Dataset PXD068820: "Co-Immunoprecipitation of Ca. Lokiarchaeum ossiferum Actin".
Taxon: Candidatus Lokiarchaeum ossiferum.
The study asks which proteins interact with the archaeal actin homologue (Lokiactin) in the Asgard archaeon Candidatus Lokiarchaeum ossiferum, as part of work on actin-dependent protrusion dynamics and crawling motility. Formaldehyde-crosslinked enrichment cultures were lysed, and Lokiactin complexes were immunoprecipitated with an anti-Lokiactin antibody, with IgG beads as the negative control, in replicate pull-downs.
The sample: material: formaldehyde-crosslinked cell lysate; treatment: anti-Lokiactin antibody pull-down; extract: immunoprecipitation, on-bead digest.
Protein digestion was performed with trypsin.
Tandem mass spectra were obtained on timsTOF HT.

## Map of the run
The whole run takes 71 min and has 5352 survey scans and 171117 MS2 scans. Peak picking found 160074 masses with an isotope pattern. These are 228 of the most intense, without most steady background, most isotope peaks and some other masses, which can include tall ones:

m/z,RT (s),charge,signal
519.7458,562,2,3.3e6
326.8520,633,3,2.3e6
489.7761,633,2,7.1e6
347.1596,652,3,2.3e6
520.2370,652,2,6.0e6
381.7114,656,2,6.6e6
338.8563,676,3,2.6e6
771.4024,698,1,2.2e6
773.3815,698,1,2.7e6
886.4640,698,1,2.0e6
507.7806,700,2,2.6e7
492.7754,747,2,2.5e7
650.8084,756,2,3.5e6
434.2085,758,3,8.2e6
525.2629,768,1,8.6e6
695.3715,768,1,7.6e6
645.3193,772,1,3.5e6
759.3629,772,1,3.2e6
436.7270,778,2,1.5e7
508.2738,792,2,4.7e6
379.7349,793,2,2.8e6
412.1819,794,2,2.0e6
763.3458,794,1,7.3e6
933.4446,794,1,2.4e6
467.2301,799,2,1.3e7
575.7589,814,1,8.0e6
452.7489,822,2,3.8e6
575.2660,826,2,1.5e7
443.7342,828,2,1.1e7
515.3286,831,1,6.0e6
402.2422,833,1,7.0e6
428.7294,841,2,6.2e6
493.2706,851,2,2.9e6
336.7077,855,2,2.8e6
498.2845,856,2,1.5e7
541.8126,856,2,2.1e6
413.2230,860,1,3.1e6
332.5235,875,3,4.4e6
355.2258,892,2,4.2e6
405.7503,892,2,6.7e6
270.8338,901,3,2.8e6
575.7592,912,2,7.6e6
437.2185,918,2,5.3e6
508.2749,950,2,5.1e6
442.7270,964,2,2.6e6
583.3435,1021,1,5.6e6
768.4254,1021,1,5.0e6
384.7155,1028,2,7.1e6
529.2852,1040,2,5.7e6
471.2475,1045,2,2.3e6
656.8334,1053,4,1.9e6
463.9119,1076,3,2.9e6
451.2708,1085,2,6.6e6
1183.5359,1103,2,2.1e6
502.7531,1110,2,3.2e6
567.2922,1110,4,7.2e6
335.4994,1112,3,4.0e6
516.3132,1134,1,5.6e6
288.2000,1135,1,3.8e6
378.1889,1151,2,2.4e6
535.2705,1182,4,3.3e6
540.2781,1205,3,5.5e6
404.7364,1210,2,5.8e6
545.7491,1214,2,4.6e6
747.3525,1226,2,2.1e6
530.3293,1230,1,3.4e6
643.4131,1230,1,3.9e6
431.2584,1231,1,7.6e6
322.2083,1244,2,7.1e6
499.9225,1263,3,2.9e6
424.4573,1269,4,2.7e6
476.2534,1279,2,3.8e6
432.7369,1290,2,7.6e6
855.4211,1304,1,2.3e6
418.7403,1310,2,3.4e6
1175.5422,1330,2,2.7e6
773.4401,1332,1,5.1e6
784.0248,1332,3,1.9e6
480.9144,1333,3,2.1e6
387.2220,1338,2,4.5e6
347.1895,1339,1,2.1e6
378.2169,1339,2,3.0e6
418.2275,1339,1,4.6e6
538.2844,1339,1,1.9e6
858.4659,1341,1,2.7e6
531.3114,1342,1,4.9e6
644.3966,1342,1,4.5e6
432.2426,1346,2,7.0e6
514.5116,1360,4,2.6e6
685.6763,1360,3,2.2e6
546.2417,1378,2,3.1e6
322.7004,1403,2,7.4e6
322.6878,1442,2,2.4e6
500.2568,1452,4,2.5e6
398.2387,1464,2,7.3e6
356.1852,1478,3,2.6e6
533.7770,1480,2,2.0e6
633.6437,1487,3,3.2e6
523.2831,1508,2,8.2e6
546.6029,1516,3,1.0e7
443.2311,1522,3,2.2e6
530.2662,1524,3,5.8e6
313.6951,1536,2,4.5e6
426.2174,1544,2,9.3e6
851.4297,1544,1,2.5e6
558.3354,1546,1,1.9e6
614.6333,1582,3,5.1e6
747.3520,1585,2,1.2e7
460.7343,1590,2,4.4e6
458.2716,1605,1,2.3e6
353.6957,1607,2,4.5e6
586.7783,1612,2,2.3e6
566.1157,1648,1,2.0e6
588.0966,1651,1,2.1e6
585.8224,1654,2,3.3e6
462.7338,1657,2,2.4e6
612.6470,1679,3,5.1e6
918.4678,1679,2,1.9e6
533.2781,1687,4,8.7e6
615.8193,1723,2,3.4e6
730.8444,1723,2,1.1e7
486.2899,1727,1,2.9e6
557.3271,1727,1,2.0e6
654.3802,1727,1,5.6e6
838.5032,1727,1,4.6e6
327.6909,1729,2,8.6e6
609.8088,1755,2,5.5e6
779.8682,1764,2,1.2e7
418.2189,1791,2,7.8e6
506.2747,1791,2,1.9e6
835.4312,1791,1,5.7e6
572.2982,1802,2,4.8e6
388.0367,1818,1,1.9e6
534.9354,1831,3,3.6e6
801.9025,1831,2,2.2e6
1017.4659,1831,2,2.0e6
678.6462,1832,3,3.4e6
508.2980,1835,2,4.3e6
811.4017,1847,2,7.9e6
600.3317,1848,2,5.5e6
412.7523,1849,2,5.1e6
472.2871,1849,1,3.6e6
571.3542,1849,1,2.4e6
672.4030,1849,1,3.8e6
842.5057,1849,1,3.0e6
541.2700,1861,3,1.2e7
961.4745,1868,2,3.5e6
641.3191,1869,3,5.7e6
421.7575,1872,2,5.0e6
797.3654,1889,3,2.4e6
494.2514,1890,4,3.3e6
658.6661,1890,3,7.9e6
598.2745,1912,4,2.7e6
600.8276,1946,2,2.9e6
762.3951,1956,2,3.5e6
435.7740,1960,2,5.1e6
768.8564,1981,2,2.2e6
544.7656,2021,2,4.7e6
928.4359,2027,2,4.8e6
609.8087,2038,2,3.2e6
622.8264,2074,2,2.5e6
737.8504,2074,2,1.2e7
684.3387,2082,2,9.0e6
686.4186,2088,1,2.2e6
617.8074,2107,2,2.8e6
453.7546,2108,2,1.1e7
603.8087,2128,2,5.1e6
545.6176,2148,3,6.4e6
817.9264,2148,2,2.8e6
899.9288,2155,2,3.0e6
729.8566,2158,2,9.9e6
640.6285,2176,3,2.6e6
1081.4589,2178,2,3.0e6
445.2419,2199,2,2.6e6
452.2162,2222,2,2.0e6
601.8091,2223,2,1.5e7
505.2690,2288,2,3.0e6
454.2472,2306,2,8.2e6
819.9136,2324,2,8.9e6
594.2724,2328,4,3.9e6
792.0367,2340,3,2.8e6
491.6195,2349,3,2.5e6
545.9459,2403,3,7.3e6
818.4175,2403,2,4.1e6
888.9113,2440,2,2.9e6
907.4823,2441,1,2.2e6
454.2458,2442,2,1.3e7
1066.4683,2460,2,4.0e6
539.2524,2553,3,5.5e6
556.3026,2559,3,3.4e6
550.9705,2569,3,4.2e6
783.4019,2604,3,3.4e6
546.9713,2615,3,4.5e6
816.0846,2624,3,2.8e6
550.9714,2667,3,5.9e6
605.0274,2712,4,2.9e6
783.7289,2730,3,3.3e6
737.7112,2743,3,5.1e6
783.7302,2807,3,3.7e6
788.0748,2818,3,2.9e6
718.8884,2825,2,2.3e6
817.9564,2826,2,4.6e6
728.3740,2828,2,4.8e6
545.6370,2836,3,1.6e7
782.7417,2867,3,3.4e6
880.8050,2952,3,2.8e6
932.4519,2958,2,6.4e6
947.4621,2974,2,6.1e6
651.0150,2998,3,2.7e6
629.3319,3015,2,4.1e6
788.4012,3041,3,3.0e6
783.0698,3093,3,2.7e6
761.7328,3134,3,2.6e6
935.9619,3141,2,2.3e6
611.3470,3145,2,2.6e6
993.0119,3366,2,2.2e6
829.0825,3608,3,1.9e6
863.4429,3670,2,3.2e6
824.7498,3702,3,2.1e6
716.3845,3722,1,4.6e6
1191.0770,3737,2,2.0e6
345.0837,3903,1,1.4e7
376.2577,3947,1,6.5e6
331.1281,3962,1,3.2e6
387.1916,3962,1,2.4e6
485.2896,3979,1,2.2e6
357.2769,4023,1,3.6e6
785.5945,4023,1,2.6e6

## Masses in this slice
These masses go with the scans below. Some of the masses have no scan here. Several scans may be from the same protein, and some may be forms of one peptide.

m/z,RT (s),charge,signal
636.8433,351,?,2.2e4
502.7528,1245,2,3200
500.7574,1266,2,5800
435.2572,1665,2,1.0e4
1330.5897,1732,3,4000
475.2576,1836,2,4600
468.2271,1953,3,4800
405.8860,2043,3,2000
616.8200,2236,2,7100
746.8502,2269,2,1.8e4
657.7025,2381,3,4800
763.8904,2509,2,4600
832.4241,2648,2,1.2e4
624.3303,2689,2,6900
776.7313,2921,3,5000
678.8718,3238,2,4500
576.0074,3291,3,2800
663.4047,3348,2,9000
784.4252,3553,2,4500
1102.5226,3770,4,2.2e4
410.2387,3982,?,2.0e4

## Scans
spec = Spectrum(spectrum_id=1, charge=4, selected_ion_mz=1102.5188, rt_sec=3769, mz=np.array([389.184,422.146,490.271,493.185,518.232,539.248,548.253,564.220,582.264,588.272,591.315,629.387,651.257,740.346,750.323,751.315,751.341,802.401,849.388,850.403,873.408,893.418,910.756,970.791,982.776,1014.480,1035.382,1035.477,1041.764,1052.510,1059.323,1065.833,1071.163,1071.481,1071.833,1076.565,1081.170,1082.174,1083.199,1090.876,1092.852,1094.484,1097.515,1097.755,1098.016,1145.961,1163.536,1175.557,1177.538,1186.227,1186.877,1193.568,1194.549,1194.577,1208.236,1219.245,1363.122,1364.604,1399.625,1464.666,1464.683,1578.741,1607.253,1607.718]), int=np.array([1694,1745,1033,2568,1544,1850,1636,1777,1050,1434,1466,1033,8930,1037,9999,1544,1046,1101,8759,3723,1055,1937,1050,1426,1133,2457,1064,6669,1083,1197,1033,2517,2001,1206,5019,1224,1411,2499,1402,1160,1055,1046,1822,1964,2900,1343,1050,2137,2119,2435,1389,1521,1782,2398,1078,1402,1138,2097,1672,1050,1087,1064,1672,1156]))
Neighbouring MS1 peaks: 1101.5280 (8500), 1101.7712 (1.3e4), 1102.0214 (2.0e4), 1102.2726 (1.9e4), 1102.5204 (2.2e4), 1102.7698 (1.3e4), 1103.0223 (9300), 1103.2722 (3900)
Labelled peaks: no assignments
Leading candidate: no peptide assigned

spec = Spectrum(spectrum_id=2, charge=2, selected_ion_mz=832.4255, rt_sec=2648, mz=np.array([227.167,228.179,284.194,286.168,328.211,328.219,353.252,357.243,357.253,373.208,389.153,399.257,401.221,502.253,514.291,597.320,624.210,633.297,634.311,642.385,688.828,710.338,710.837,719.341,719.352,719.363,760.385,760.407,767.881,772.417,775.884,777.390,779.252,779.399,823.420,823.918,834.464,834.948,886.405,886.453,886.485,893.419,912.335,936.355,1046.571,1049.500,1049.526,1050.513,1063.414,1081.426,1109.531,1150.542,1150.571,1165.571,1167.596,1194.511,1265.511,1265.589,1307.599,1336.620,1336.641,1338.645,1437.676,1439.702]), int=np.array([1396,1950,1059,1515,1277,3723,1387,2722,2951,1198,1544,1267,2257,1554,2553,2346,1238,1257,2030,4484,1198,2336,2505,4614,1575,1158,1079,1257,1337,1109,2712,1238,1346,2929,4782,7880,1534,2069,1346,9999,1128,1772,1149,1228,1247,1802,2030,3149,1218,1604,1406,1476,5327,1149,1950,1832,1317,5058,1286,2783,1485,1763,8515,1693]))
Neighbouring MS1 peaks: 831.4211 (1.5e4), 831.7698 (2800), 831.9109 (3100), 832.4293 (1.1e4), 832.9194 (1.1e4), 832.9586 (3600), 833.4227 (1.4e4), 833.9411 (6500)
Labelled peaks:
- 886.453: y8
- 1437.676: y13
- 823.918: precursor-NH3^2+
- 1150.571: y10
- 1265.589: y11
- 823.420: precursor-H2O^2+
- 719.341: y13^2+
- 642.385: y6
- 328.219: b3
- 357.253: y3
- 1336.620: y12
- 775.884: y14^2+
- 514.291: b5
- 710.837: y13-NH3^2+
- 597.320: b6-H2O
- 710.338: y13-H2O^2+
- 1049.526: y9
- 1194.511: b11
- 893.419: b8
- 1307.599: b12
- 399.257: b4
- 633.297: y11^2+
- 760.385: b7-H2O
Leading candidate: IITADTYDEDGLPIK (high)
Source protein: DNA-directed RNA polymerase subunit Rpo1N (rpo1N, A0ABY6HPN1)

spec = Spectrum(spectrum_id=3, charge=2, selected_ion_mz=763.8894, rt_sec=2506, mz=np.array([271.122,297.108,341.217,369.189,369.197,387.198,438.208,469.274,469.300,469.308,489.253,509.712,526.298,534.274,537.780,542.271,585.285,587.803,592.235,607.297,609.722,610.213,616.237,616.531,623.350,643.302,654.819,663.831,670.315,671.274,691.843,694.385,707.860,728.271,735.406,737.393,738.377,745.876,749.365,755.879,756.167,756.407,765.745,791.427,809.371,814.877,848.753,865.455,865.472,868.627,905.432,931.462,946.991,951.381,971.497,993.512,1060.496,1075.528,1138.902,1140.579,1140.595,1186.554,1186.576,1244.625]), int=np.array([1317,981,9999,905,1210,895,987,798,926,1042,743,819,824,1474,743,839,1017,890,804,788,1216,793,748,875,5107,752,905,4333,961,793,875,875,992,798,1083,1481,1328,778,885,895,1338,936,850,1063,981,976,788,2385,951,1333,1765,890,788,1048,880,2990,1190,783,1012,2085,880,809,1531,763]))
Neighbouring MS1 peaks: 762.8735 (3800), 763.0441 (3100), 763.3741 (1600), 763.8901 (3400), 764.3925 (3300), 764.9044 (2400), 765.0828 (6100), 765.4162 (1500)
Labelled peaks:
- 341.217: y3
- 623.350: y6
- 663.831: y11^2+
- 993.512: y9
- 865.455: y8
- 1140.579: y10
- 737.393: y7
- 534.274: b4
- 369.197: y7^2+
- 369.189: b3-H2O
- 387.198: b3
- 526.298: y5
- 1186.554: b10
- 469.274: y4
Leading candidate: LSWFQQNPGQPPK (medium)

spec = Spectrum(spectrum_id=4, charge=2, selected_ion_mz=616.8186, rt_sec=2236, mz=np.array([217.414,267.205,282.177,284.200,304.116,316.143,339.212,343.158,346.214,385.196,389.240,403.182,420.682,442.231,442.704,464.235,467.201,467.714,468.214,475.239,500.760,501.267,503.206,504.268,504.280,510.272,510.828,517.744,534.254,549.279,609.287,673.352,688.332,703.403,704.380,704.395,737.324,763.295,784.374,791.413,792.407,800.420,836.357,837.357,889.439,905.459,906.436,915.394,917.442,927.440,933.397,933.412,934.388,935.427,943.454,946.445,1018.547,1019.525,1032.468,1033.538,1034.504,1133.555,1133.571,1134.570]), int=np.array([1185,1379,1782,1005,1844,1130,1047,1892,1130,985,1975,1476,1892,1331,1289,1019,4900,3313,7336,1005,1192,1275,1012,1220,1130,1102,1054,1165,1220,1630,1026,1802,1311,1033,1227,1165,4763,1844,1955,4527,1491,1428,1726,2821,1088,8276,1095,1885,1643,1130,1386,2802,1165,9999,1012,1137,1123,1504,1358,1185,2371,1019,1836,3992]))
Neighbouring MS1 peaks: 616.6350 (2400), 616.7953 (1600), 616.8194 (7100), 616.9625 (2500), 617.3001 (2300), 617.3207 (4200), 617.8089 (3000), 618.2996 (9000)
Labelled peaks:
- 905.459: y8
- 791.413: y7
- 389.240: y3
- 1133.571: y10
- 442.231: b4
- 501.267: y9-NH3^2+
- 704.380: y6
- 504.268: y4
- 1018.547: y9
Leading candidate: VDINSSIDLEK (high)
Source protein: Phosphoglycerate kinase (NEF87_004365, A0ABY6HXD5)

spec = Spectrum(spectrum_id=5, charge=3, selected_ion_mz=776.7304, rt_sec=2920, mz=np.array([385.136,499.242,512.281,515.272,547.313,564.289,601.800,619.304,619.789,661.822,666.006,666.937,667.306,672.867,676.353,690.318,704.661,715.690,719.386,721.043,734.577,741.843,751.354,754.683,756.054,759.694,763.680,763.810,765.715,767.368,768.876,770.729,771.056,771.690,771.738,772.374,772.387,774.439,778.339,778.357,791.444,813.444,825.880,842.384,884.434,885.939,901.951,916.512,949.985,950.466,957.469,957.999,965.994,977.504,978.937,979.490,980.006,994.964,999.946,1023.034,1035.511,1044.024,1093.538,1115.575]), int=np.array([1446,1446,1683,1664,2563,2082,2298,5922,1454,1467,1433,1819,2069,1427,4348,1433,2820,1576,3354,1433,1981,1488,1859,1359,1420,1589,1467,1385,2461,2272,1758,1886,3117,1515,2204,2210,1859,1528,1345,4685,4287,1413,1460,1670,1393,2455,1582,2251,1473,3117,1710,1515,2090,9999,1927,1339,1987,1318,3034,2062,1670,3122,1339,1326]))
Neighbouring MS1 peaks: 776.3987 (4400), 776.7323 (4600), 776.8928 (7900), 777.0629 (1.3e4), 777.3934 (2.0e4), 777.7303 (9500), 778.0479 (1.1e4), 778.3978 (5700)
Labelled peaks:
- 977.504: y8
- 619.304: b10^2+
- 791.444: y6
- 770.729: precursor-NH3^3+
- 768.876: b13^2+
- 979.490: y16^2+
Leading candidate: IQQVLHTC[Carbamidomethyl]EQIGEFNLIER with an M+1 precursor (low)
Source protein: Uncharacterized protein (NEF87_004387, A0ABY6HZ00), if the peptide is right

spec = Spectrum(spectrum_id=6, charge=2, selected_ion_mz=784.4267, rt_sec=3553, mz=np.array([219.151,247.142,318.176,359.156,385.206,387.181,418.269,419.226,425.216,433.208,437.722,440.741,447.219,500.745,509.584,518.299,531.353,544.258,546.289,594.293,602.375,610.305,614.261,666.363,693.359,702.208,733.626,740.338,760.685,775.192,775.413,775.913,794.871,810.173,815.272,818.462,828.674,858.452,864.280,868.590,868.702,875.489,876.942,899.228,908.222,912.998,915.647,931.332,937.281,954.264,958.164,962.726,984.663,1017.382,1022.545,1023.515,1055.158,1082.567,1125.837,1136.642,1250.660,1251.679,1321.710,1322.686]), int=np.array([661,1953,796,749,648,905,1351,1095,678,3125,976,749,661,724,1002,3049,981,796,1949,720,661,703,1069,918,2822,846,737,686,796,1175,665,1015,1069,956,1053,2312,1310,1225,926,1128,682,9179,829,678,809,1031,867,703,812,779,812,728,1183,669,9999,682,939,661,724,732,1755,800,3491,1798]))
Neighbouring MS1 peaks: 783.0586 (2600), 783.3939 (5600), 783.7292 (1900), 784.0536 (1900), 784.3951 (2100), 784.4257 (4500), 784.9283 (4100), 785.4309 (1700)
Labelled peaks:
- 1022.545: y10
- 875.489: y9
- 1321.710: y13
- 433.208: b4
- 518.299: a5
- 693.359: b6
- 818.462: y8
- 247.142: b2
- 546.289: b5
- 1250.660: y12
- 418.269: y4
- 858.452: y9-NH3
- 775.913: precursor-NH3^2+
- 531.353: y5
- 318.176: b3
- 775.413: precursor-H2O^2+
- 219.151: a2
Leading candidate: FVADLFGDTAISAIK (high)
Source protein: Phosphoglycerate kinase (NEF87_004365, A0ABY6HXD5)

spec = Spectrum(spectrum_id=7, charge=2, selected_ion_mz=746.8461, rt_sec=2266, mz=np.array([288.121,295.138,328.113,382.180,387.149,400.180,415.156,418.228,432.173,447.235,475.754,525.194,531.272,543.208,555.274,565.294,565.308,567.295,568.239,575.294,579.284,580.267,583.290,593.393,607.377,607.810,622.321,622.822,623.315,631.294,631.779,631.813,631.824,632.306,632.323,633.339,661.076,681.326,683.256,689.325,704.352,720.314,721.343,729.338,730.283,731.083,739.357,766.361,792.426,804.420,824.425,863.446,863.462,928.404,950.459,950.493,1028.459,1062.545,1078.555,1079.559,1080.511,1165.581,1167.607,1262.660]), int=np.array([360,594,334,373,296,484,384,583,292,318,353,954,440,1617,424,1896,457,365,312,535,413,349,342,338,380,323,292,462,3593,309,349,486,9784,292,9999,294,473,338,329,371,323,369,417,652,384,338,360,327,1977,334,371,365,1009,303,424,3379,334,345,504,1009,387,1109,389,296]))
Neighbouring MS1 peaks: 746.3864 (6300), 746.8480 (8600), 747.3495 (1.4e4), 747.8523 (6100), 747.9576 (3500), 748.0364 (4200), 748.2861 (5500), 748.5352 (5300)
Labelled peaks:
- 632.323: y12^2+ 13C
- 631.824: y12^2+
- 623.315: y12-NH3^2+
- 950.493: y9
- 792.426: y7
- 565.294: y5
- 543.208: b5
- 1165.581: y11
- 863.462: y8
- 525.194: b5-H2O
- 418.228: y4
- 1078.555: y10
- 400.180: internal PSQS
- 622.822: y12-H2O^2+
- 531.272: y10-NH3^2+
- 689.325: y13^2+
- 475.754: y9^2+
- 583.290: y11^2+
- 328.113: b3
- 683.256: b7-H2O
- 928.404: b9
- 1262.660: y12
Leading candidate: DDPSQSANLFAEAK (medium)

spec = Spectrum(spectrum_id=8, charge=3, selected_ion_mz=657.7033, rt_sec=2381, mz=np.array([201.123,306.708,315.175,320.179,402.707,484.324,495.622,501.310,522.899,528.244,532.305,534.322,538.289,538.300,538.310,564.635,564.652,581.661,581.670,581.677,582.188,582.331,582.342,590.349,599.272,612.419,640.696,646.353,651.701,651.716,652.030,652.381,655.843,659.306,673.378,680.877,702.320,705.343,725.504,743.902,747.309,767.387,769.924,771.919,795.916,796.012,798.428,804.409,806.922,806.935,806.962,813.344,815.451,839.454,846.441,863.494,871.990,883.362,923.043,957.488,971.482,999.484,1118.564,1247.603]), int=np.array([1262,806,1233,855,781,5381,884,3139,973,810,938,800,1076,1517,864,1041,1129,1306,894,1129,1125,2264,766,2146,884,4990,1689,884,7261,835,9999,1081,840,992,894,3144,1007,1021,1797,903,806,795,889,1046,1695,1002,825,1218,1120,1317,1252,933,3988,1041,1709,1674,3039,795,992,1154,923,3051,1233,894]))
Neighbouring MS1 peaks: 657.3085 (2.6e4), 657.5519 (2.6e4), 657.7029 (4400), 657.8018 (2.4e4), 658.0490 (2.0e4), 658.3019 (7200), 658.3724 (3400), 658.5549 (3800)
Labelled peaks:
- 652.030: precursor-NH3^3+
- 651.701: precursor-H2O^3+
- 484.324: y4
- 612.419: y5
- 815.451: y13^2+
- 501.310: y8^2+
- 871.990: y14^2+
- 725.504: y6
- 806.935: y13-NH3^2+
- 581.661: y14^3+
- 201.123: a2
Leading candidate: EVLQNKEEFEIKPVIR (fairly high)
Source protein: Uncharacterized protein (NEF87_004387, A0ABY6HZ00)

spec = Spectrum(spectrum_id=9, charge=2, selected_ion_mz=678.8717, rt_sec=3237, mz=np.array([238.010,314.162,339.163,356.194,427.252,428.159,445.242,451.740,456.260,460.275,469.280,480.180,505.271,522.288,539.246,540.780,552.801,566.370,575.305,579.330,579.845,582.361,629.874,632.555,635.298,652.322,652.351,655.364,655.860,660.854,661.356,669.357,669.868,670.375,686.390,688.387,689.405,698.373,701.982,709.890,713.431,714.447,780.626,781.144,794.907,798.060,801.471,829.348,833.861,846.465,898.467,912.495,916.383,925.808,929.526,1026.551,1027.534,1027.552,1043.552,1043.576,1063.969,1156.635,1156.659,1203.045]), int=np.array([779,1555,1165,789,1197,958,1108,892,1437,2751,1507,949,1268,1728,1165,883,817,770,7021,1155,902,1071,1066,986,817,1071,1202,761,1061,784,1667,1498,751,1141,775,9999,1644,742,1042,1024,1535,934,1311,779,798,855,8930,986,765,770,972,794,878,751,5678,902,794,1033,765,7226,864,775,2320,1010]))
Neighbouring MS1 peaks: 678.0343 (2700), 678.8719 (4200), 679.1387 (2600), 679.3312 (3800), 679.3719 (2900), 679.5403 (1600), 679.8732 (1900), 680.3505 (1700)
Labelled peaks:
- 688.387: y6
- 801.471: y7
- 1043.576: y9
- 575.305: y5
- 929.526: y8
- 460.275: y4
- 1156.659: y10
- 522.288: y9^2+
- 469.280: internal LNQL
- 669.357: b6
- 456.260: y8-H2O^2+
- 539.246: b5-NH3
- 670.375: y6-H2O
- 652.322: b6-NH3
- 1027.552: y9-NH3 13C
- 1026.551: y9-NH3
- 912.495: y8-NH3
- 356.194: internal LNQ
- 669.868: precursor-H2O^2+
Leading candidate: AELNQLLDLAEK (high)
Source protein: Exosome complex component Rrp41 (NEF87_001456, A0ABY6HP20)

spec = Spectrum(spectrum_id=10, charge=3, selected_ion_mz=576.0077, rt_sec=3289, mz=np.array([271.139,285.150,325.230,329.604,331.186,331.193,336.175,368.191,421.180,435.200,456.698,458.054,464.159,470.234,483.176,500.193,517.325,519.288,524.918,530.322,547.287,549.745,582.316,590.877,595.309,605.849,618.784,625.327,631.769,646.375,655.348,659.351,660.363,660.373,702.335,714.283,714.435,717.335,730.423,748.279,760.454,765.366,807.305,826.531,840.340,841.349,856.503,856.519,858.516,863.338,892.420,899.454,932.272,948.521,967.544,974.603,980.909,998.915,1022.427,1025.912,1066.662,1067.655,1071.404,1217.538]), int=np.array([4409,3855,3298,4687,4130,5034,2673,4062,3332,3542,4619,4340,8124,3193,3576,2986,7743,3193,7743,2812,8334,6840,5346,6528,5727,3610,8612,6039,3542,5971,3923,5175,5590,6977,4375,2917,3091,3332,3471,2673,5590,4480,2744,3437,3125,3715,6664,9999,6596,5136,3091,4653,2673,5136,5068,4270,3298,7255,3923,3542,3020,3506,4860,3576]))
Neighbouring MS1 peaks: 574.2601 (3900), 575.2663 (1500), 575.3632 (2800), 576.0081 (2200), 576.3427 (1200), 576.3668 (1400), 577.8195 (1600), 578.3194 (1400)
Labelled peaks:
- 856.519: y7
- 547.287: b5
- 517.325: y4
- 660.373: b6
- 646.375: y5
- 967.544: b9
- 519.288: a5
- 1066.662: y9
Leading candidate: YLGNVIPIPLEEIKK (fairly high)
Source protein: N-acetyltransferase domain-containing protein (NEF87_001560, A0ABY6HPD4)

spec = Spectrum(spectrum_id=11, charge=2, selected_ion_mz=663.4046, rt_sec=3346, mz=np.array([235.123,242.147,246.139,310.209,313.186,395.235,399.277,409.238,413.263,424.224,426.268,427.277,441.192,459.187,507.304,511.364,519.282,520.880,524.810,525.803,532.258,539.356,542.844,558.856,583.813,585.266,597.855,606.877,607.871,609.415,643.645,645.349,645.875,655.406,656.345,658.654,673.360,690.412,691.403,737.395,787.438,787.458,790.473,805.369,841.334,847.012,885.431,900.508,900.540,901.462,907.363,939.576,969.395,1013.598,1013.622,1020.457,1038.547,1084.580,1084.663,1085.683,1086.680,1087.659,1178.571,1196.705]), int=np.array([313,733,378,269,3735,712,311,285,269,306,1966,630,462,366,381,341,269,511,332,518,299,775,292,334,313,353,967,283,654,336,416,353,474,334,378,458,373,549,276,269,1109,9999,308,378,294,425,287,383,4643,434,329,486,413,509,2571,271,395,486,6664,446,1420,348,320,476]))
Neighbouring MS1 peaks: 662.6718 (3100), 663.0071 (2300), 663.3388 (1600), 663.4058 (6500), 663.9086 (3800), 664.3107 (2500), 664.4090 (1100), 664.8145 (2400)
Labelled peaks:
- 787.458: y7
- 1084.663: y10
- 900.540: y8
- 313.186: b3
- 1013.622: y9
- 426.268: b4
- 597.855: y11-H2O^2+
- 539.356: b5
- 242.147: b2
- 690.412: y6
- 511.364: a5
- 542.844: y10^2+
- 409.238: b4-NH3
Leading candidate: IQAILPTLESLK (fairly high)
Source protein: Phosphoglycerate kinase (NEF87_004365, A0ABY6HXD5)

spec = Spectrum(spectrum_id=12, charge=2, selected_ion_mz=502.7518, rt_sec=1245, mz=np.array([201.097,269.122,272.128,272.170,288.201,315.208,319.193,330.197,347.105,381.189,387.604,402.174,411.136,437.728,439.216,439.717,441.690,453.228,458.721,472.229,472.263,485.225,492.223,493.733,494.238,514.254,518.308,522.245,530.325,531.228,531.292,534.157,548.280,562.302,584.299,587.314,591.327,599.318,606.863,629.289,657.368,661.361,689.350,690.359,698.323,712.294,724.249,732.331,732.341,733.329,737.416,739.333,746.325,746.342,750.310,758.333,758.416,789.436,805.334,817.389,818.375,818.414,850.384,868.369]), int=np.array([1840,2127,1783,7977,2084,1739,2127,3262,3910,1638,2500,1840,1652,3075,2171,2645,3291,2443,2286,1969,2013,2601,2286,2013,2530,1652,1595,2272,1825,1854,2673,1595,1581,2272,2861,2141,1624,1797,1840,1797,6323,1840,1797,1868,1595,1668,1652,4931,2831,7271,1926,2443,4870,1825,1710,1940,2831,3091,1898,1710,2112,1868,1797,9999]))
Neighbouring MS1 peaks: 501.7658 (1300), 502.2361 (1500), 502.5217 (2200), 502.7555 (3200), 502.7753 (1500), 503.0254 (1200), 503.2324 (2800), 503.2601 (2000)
Labelled peaks: no assignments
Leading candidate: not identified

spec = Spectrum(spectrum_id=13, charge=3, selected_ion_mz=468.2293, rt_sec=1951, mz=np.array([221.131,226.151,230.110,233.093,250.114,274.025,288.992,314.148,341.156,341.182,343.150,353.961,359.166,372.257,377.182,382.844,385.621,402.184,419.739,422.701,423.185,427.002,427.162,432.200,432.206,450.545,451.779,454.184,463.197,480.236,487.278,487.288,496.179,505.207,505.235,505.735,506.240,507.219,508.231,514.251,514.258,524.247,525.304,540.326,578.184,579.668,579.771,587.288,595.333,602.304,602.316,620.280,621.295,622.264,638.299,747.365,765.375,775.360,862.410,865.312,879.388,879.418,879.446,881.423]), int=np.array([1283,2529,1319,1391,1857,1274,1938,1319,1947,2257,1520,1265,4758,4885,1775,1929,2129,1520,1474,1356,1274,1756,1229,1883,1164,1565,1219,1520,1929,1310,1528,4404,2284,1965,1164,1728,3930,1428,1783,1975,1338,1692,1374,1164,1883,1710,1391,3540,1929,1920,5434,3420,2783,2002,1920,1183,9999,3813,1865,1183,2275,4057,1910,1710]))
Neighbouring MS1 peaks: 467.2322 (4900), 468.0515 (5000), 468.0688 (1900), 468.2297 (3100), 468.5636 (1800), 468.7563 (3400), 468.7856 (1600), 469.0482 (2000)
Labelled peaks:
- 765.375: y6
- 602.316: y5
- 372.257: y3
- 359.166: b3-H2O
- 487.288: y4
- 879.418: y7
- 506.240: b4-H2O
- 587.288: y9^2+
- 620.280: b5-H2O
- 341.182: internal DPK
- 638.299: b5
- 862.410: y7-NH3
- 377.182: b3
- 524.247: b4
- 507.219: b4-NH3
- 230.110: b2
- 747.365: y6-H2O
- 505.235: y8-NH3^2+
Leading candidate: QTFFNYDDPKK (high)
Source protein: GTP-binding protein (NEF87_004663, A0ABY6HYA9)

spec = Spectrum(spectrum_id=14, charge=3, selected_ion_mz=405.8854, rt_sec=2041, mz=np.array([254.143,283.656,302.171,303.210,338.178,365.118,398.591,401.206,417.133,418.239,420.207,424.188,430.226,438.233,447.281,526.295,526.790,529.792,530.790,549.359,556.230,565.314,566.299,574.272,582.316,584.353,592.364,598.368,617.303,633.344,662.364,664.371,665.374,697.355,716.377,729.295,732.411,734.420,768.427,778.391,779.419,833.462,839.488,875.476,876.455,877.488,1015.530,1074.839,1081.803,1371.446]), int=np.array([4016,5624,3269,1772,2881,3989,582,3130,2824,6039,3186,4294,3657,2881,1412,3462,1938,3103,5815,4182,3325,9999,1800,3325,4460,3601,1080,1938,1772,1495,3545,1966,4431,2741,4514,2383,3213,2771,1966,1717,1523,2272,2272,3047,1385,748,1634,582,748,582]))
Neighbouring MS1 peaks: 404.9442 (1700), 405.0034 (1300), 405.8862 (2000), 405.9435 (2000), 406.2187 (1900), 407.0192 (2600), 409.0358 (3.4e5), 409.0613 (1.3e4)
Labelled peaks:
- 565.314: y4
- 418.239: y3
- 875.476: y7
- 438.233: b5
- 664.371: y5
- 303.210: y2
- 633.344: b7-H2O
Leading candidate: SPGVPNVFDRK (high)
Source protein: DNA-directed RNA polymerase subunit Rpo1N (rpo1N, A0ABY6HPN1)

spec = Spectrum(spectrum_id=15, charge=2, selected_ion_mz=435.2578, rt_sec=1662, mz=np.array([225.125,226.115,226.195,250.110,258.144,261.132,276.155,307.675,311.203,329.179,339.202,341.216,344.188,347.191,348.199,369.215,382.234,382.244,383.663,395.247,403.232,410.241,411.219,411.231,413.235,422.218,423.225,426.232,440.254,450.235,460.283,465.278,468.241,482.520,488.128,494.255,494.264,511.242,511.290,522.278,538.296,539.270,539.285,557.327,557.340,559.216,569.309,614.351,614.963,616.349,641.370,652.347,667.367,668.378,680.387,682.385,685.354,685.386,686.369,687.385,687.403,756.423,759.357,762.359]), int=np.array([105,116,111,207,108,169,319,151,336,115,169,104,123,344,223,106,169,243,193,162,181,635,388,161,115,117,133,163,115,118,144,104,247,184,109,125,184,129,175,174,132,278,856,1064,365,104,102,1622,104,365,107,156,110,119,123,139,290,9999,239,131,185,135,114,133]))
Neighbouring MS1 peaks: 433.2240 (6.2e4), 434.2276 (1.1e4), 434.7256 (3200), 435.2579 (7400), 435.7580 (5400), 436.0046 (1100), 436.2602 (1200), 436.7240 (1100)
Labelled peaks:
- 685.386: y7
- 614.351: y6
- 557.327: y5
- 410.241: b5
- 347.191: y3
- 276.155: y2
- 382.244: a5
- 339.202: internal IAGP
- 307.675: y6^2+
- 460.283: y4
- 329.179: y3-H2O
- 667.367: y7-H2O
- 258.144: y2-H2O
Leading candidate: AIAGPLAEK (high)
Source protein: proteasome endopeptidase complex (NEF87_001989, A0ABY6HTB1)

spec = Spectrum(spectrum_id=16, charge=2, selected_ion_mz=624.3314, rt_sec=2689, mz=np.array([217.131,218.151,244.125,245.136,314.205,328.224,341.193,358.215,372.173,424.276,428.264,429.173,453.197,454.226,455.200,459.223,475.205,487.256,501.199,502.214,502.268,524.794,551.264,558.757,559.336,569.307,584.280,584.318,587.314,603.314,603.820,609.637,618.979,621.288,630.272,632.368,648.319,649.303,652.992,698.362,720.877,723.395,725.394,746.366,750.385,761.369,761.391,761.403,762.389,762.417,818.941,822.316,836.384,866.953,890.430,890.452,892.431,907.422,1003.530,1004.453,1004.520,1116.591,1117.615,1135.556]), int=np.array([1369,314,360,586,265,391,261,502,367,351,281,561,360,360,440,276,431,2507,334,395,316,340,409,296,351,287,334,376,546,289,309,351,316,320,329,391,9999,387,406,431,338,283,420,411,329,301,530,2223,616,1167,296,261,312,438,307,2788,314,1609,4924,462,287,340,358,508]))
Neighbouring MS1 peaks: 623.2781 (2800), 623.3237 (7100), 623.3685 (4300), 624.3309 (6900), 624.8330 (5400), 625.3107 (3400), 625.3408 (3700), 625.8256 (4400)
Labelled peaks:
- 648.319: y6
- 1003.530: y9
- 890.452: y8
- 487.256: b4
- 761.403: y7
- 358.215: b3
- 551.264: y5
- 502.214: internal PSTTD
- 502.268: y9^2+
Leading candidate: MLIEIPSTTDK (high)
Source protein: Uncharacterized protein (NEF87_004387, A0ABY6HZ00)

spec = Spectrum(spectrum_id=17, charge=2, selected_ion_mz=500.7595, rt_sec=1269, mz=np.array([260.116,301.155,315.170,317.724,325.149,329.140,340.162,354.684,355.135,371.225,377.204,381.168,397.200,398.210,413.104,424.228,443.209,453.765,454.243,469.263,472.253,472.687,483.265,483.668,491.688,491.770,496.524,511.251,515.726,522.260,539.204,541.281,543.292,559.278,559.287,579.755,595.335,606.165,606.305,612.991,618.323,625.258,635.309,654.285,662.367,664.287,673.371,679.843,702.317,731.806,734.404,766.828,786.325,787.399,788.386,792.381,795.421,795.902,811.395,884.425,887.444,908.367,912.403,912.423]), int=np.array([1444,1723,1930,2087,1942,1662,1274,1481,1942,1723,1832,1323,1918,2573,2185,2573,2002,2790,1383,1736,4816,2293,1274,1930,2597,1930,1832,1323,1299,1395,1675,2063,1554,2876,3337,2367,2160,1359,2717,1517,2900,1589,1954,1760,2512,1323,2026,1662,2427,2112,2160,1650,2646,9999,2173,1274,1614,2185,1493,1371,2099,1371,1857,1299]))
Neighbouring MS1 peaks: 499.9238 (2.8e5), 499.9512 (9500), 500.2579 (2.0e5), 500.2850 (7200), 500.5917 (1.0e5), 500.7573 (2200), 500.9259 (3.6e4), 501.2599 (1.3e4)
Labelled peaks:
- 787.399: y7
- 472.253: y4
- 559.287: y5
- 541.281: y5-H2O
- 301.155: a3
- 329.140: b3
- 454.243: y4-H2O
- 884.425: y8-NH3
- 511.251: b5-H2O
Leading candidate: VNDLSPEAR (fairly high)
Source protein: DNA-directed RNA polymerase subunit Rpo1N (rpo1N, A0ABY6HPN1)

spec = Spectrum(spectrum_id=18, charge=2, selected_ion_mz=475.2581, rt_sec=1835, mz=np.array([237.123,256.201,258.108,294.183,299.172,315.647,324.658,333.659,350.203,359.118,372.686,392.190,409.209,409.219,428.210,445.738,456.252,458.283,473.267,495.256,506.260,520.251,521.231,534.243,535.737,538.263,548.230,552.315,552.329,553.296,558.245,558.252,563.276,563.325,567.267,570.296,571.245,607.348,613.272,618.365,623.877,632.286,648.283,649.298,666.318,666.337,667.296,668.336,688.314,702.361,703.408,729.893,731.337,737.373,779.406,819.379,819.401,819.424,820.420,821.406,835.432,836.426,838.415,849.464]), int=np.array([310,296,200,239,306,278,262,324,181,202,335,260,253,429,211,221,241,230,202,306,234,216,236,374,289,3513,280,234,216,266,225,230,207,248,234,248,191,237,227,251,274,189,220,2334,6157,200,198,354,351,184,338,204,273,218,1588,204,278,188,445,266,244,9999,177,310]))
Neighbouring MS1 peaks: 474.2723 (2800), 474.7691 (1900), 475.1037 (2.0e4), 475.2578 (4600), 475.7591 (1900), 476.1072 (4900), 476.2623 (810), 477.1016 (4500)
Labelled peaks:
- 836.426: y7
- 666.318: y5
- 538.263: y4
- 649.298: y5-NH3
- 779.406: y6
- 409.219: y3
- 333.659: y5^2+
- 299.172: internal GIQ
- 256.201: a3
- 819.401: y7-NH3
- 324.658: y5-H2O^2+
- 392.190: y3-NH3
- 521.231: y4-NH3
- 520.251: y4-H2O
- 258.108: internal QE
Leading candidate: LGIQEYAR (high)
Source protein: Uncharacterized protein (NEF87_003947, A0ABY6HZA1)

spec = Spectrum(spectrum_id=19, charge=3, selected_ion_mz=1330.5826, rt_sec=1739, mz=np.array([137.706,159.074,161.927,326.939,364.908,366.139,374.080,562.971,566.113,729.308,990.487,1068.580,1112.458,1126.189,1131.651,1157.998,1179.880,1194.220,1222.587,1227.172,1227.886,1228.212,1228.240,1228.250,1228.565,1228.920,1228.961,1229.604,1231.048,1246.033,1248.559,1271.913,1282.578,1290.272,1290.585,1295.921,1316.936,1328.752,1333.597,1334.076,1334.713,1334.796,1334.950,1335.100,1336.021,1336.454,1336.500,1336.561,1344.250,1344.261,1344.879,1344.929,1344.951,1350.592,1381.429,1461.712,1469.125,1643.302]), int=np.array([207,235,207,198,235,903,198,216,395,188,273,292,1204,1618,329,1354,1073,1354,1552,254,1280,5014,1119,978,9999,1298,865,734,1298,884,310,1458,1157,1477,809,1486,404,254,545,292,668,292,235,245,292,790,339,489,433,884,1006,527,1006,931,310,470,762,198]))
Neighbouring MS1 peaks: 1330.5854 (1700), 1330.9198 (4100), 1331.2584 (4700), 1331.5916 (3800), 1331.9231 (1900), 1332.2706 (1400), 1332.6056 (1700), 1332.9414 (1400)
Labelled peaks: no assignments
Leading candidate: no peptide assigned

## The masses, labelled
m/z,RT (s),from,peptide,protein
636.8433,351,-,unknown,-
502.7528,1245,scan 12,unknown,-
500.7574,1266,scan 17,VNDLSPEAR,rpo1N
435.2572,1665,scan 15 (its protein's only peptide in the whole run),AIAGPLAEK,proteasome endopeptidase complex (A0ABY6HTB1) (rests on one peptide)
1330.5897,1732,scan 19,unknown,-
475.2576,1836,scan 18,LGIQEYAR,Uncharacterized protein (A0ABY6HZA1)
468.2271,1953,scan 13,QTFFNYDDPKK,GTP-binding protein (A0ABY6HYA9)
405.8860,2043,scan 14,SPGVPNVFDRK,rpo1N
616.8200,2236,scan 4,VDINSSIDLEK,Phosphoglycerate kinase (A0ABY6HXD5)
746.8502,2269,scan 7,DDPSQSANLFAEAK (uncertain),-
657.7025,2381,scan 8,EVLQNKEEFEIKPVIR,Uncharacterized protein (A0ABY6HZ00)
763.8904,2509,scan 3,LSWFQQNPGQPPK (uncertain),-
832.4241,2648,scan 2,IITADTYDEDGLPIK,rpo1N
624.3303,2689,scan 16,MLIEIPSTTDK,Uncharacterized protein (A0ABY6HZ00)
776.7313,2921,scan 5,IQQVLHTC[Carbamidomethyl]EQIGEFNLIER with an M+1 precursor (only a guess),"Uncharacterized protein (A0ABY6HZ00), if the peptide is right"
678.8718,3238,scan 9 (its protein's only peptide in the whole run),AELNQLLDLAEK,Exosome complex component Rrp41 (A0ABY6HP20) (rests on one peptide)
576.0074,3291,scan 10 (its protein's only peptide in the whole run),YLGNVIPIPLEEIKK,N-acetyltransferase domain-containing protein (A0ABY6HPD4) (rests on one peptide)
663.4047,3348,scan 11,IQAILPTLESLK,Phosphoglycerate kinase (A0ABY6HXD5)
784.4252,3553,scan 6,FVADLFGDTAISAIK,Phosphoglycerate kinase (A0ABY6HXD5)
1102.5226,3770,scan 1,unknown,-
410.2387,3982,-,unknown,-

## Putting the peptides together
- Scans 2, 14 and 17: 3 peptides of DNA-directed RNA polymerase subunit Rpo1N (rpo1N, A0ABY6HPN1). These scans cover residues 6-20, 490-500 and 762-770 of its 1026 residues.
- Scans 4, 6 and 11: 3 peptides of Phosphoglycerate kinase (NEF87_004365, A0ABY6HXD5). These scans cover residues 23-33, 42-53 and 91-105 of its 404 residues.
- Scans 8 and 16: 2 peptides of Uncharacterized protein (NEF87_004387, A0ABY6HZ00). These scans cover residues 1-11 and 574-589 of its 918 residues. Scan 5 may belong here too.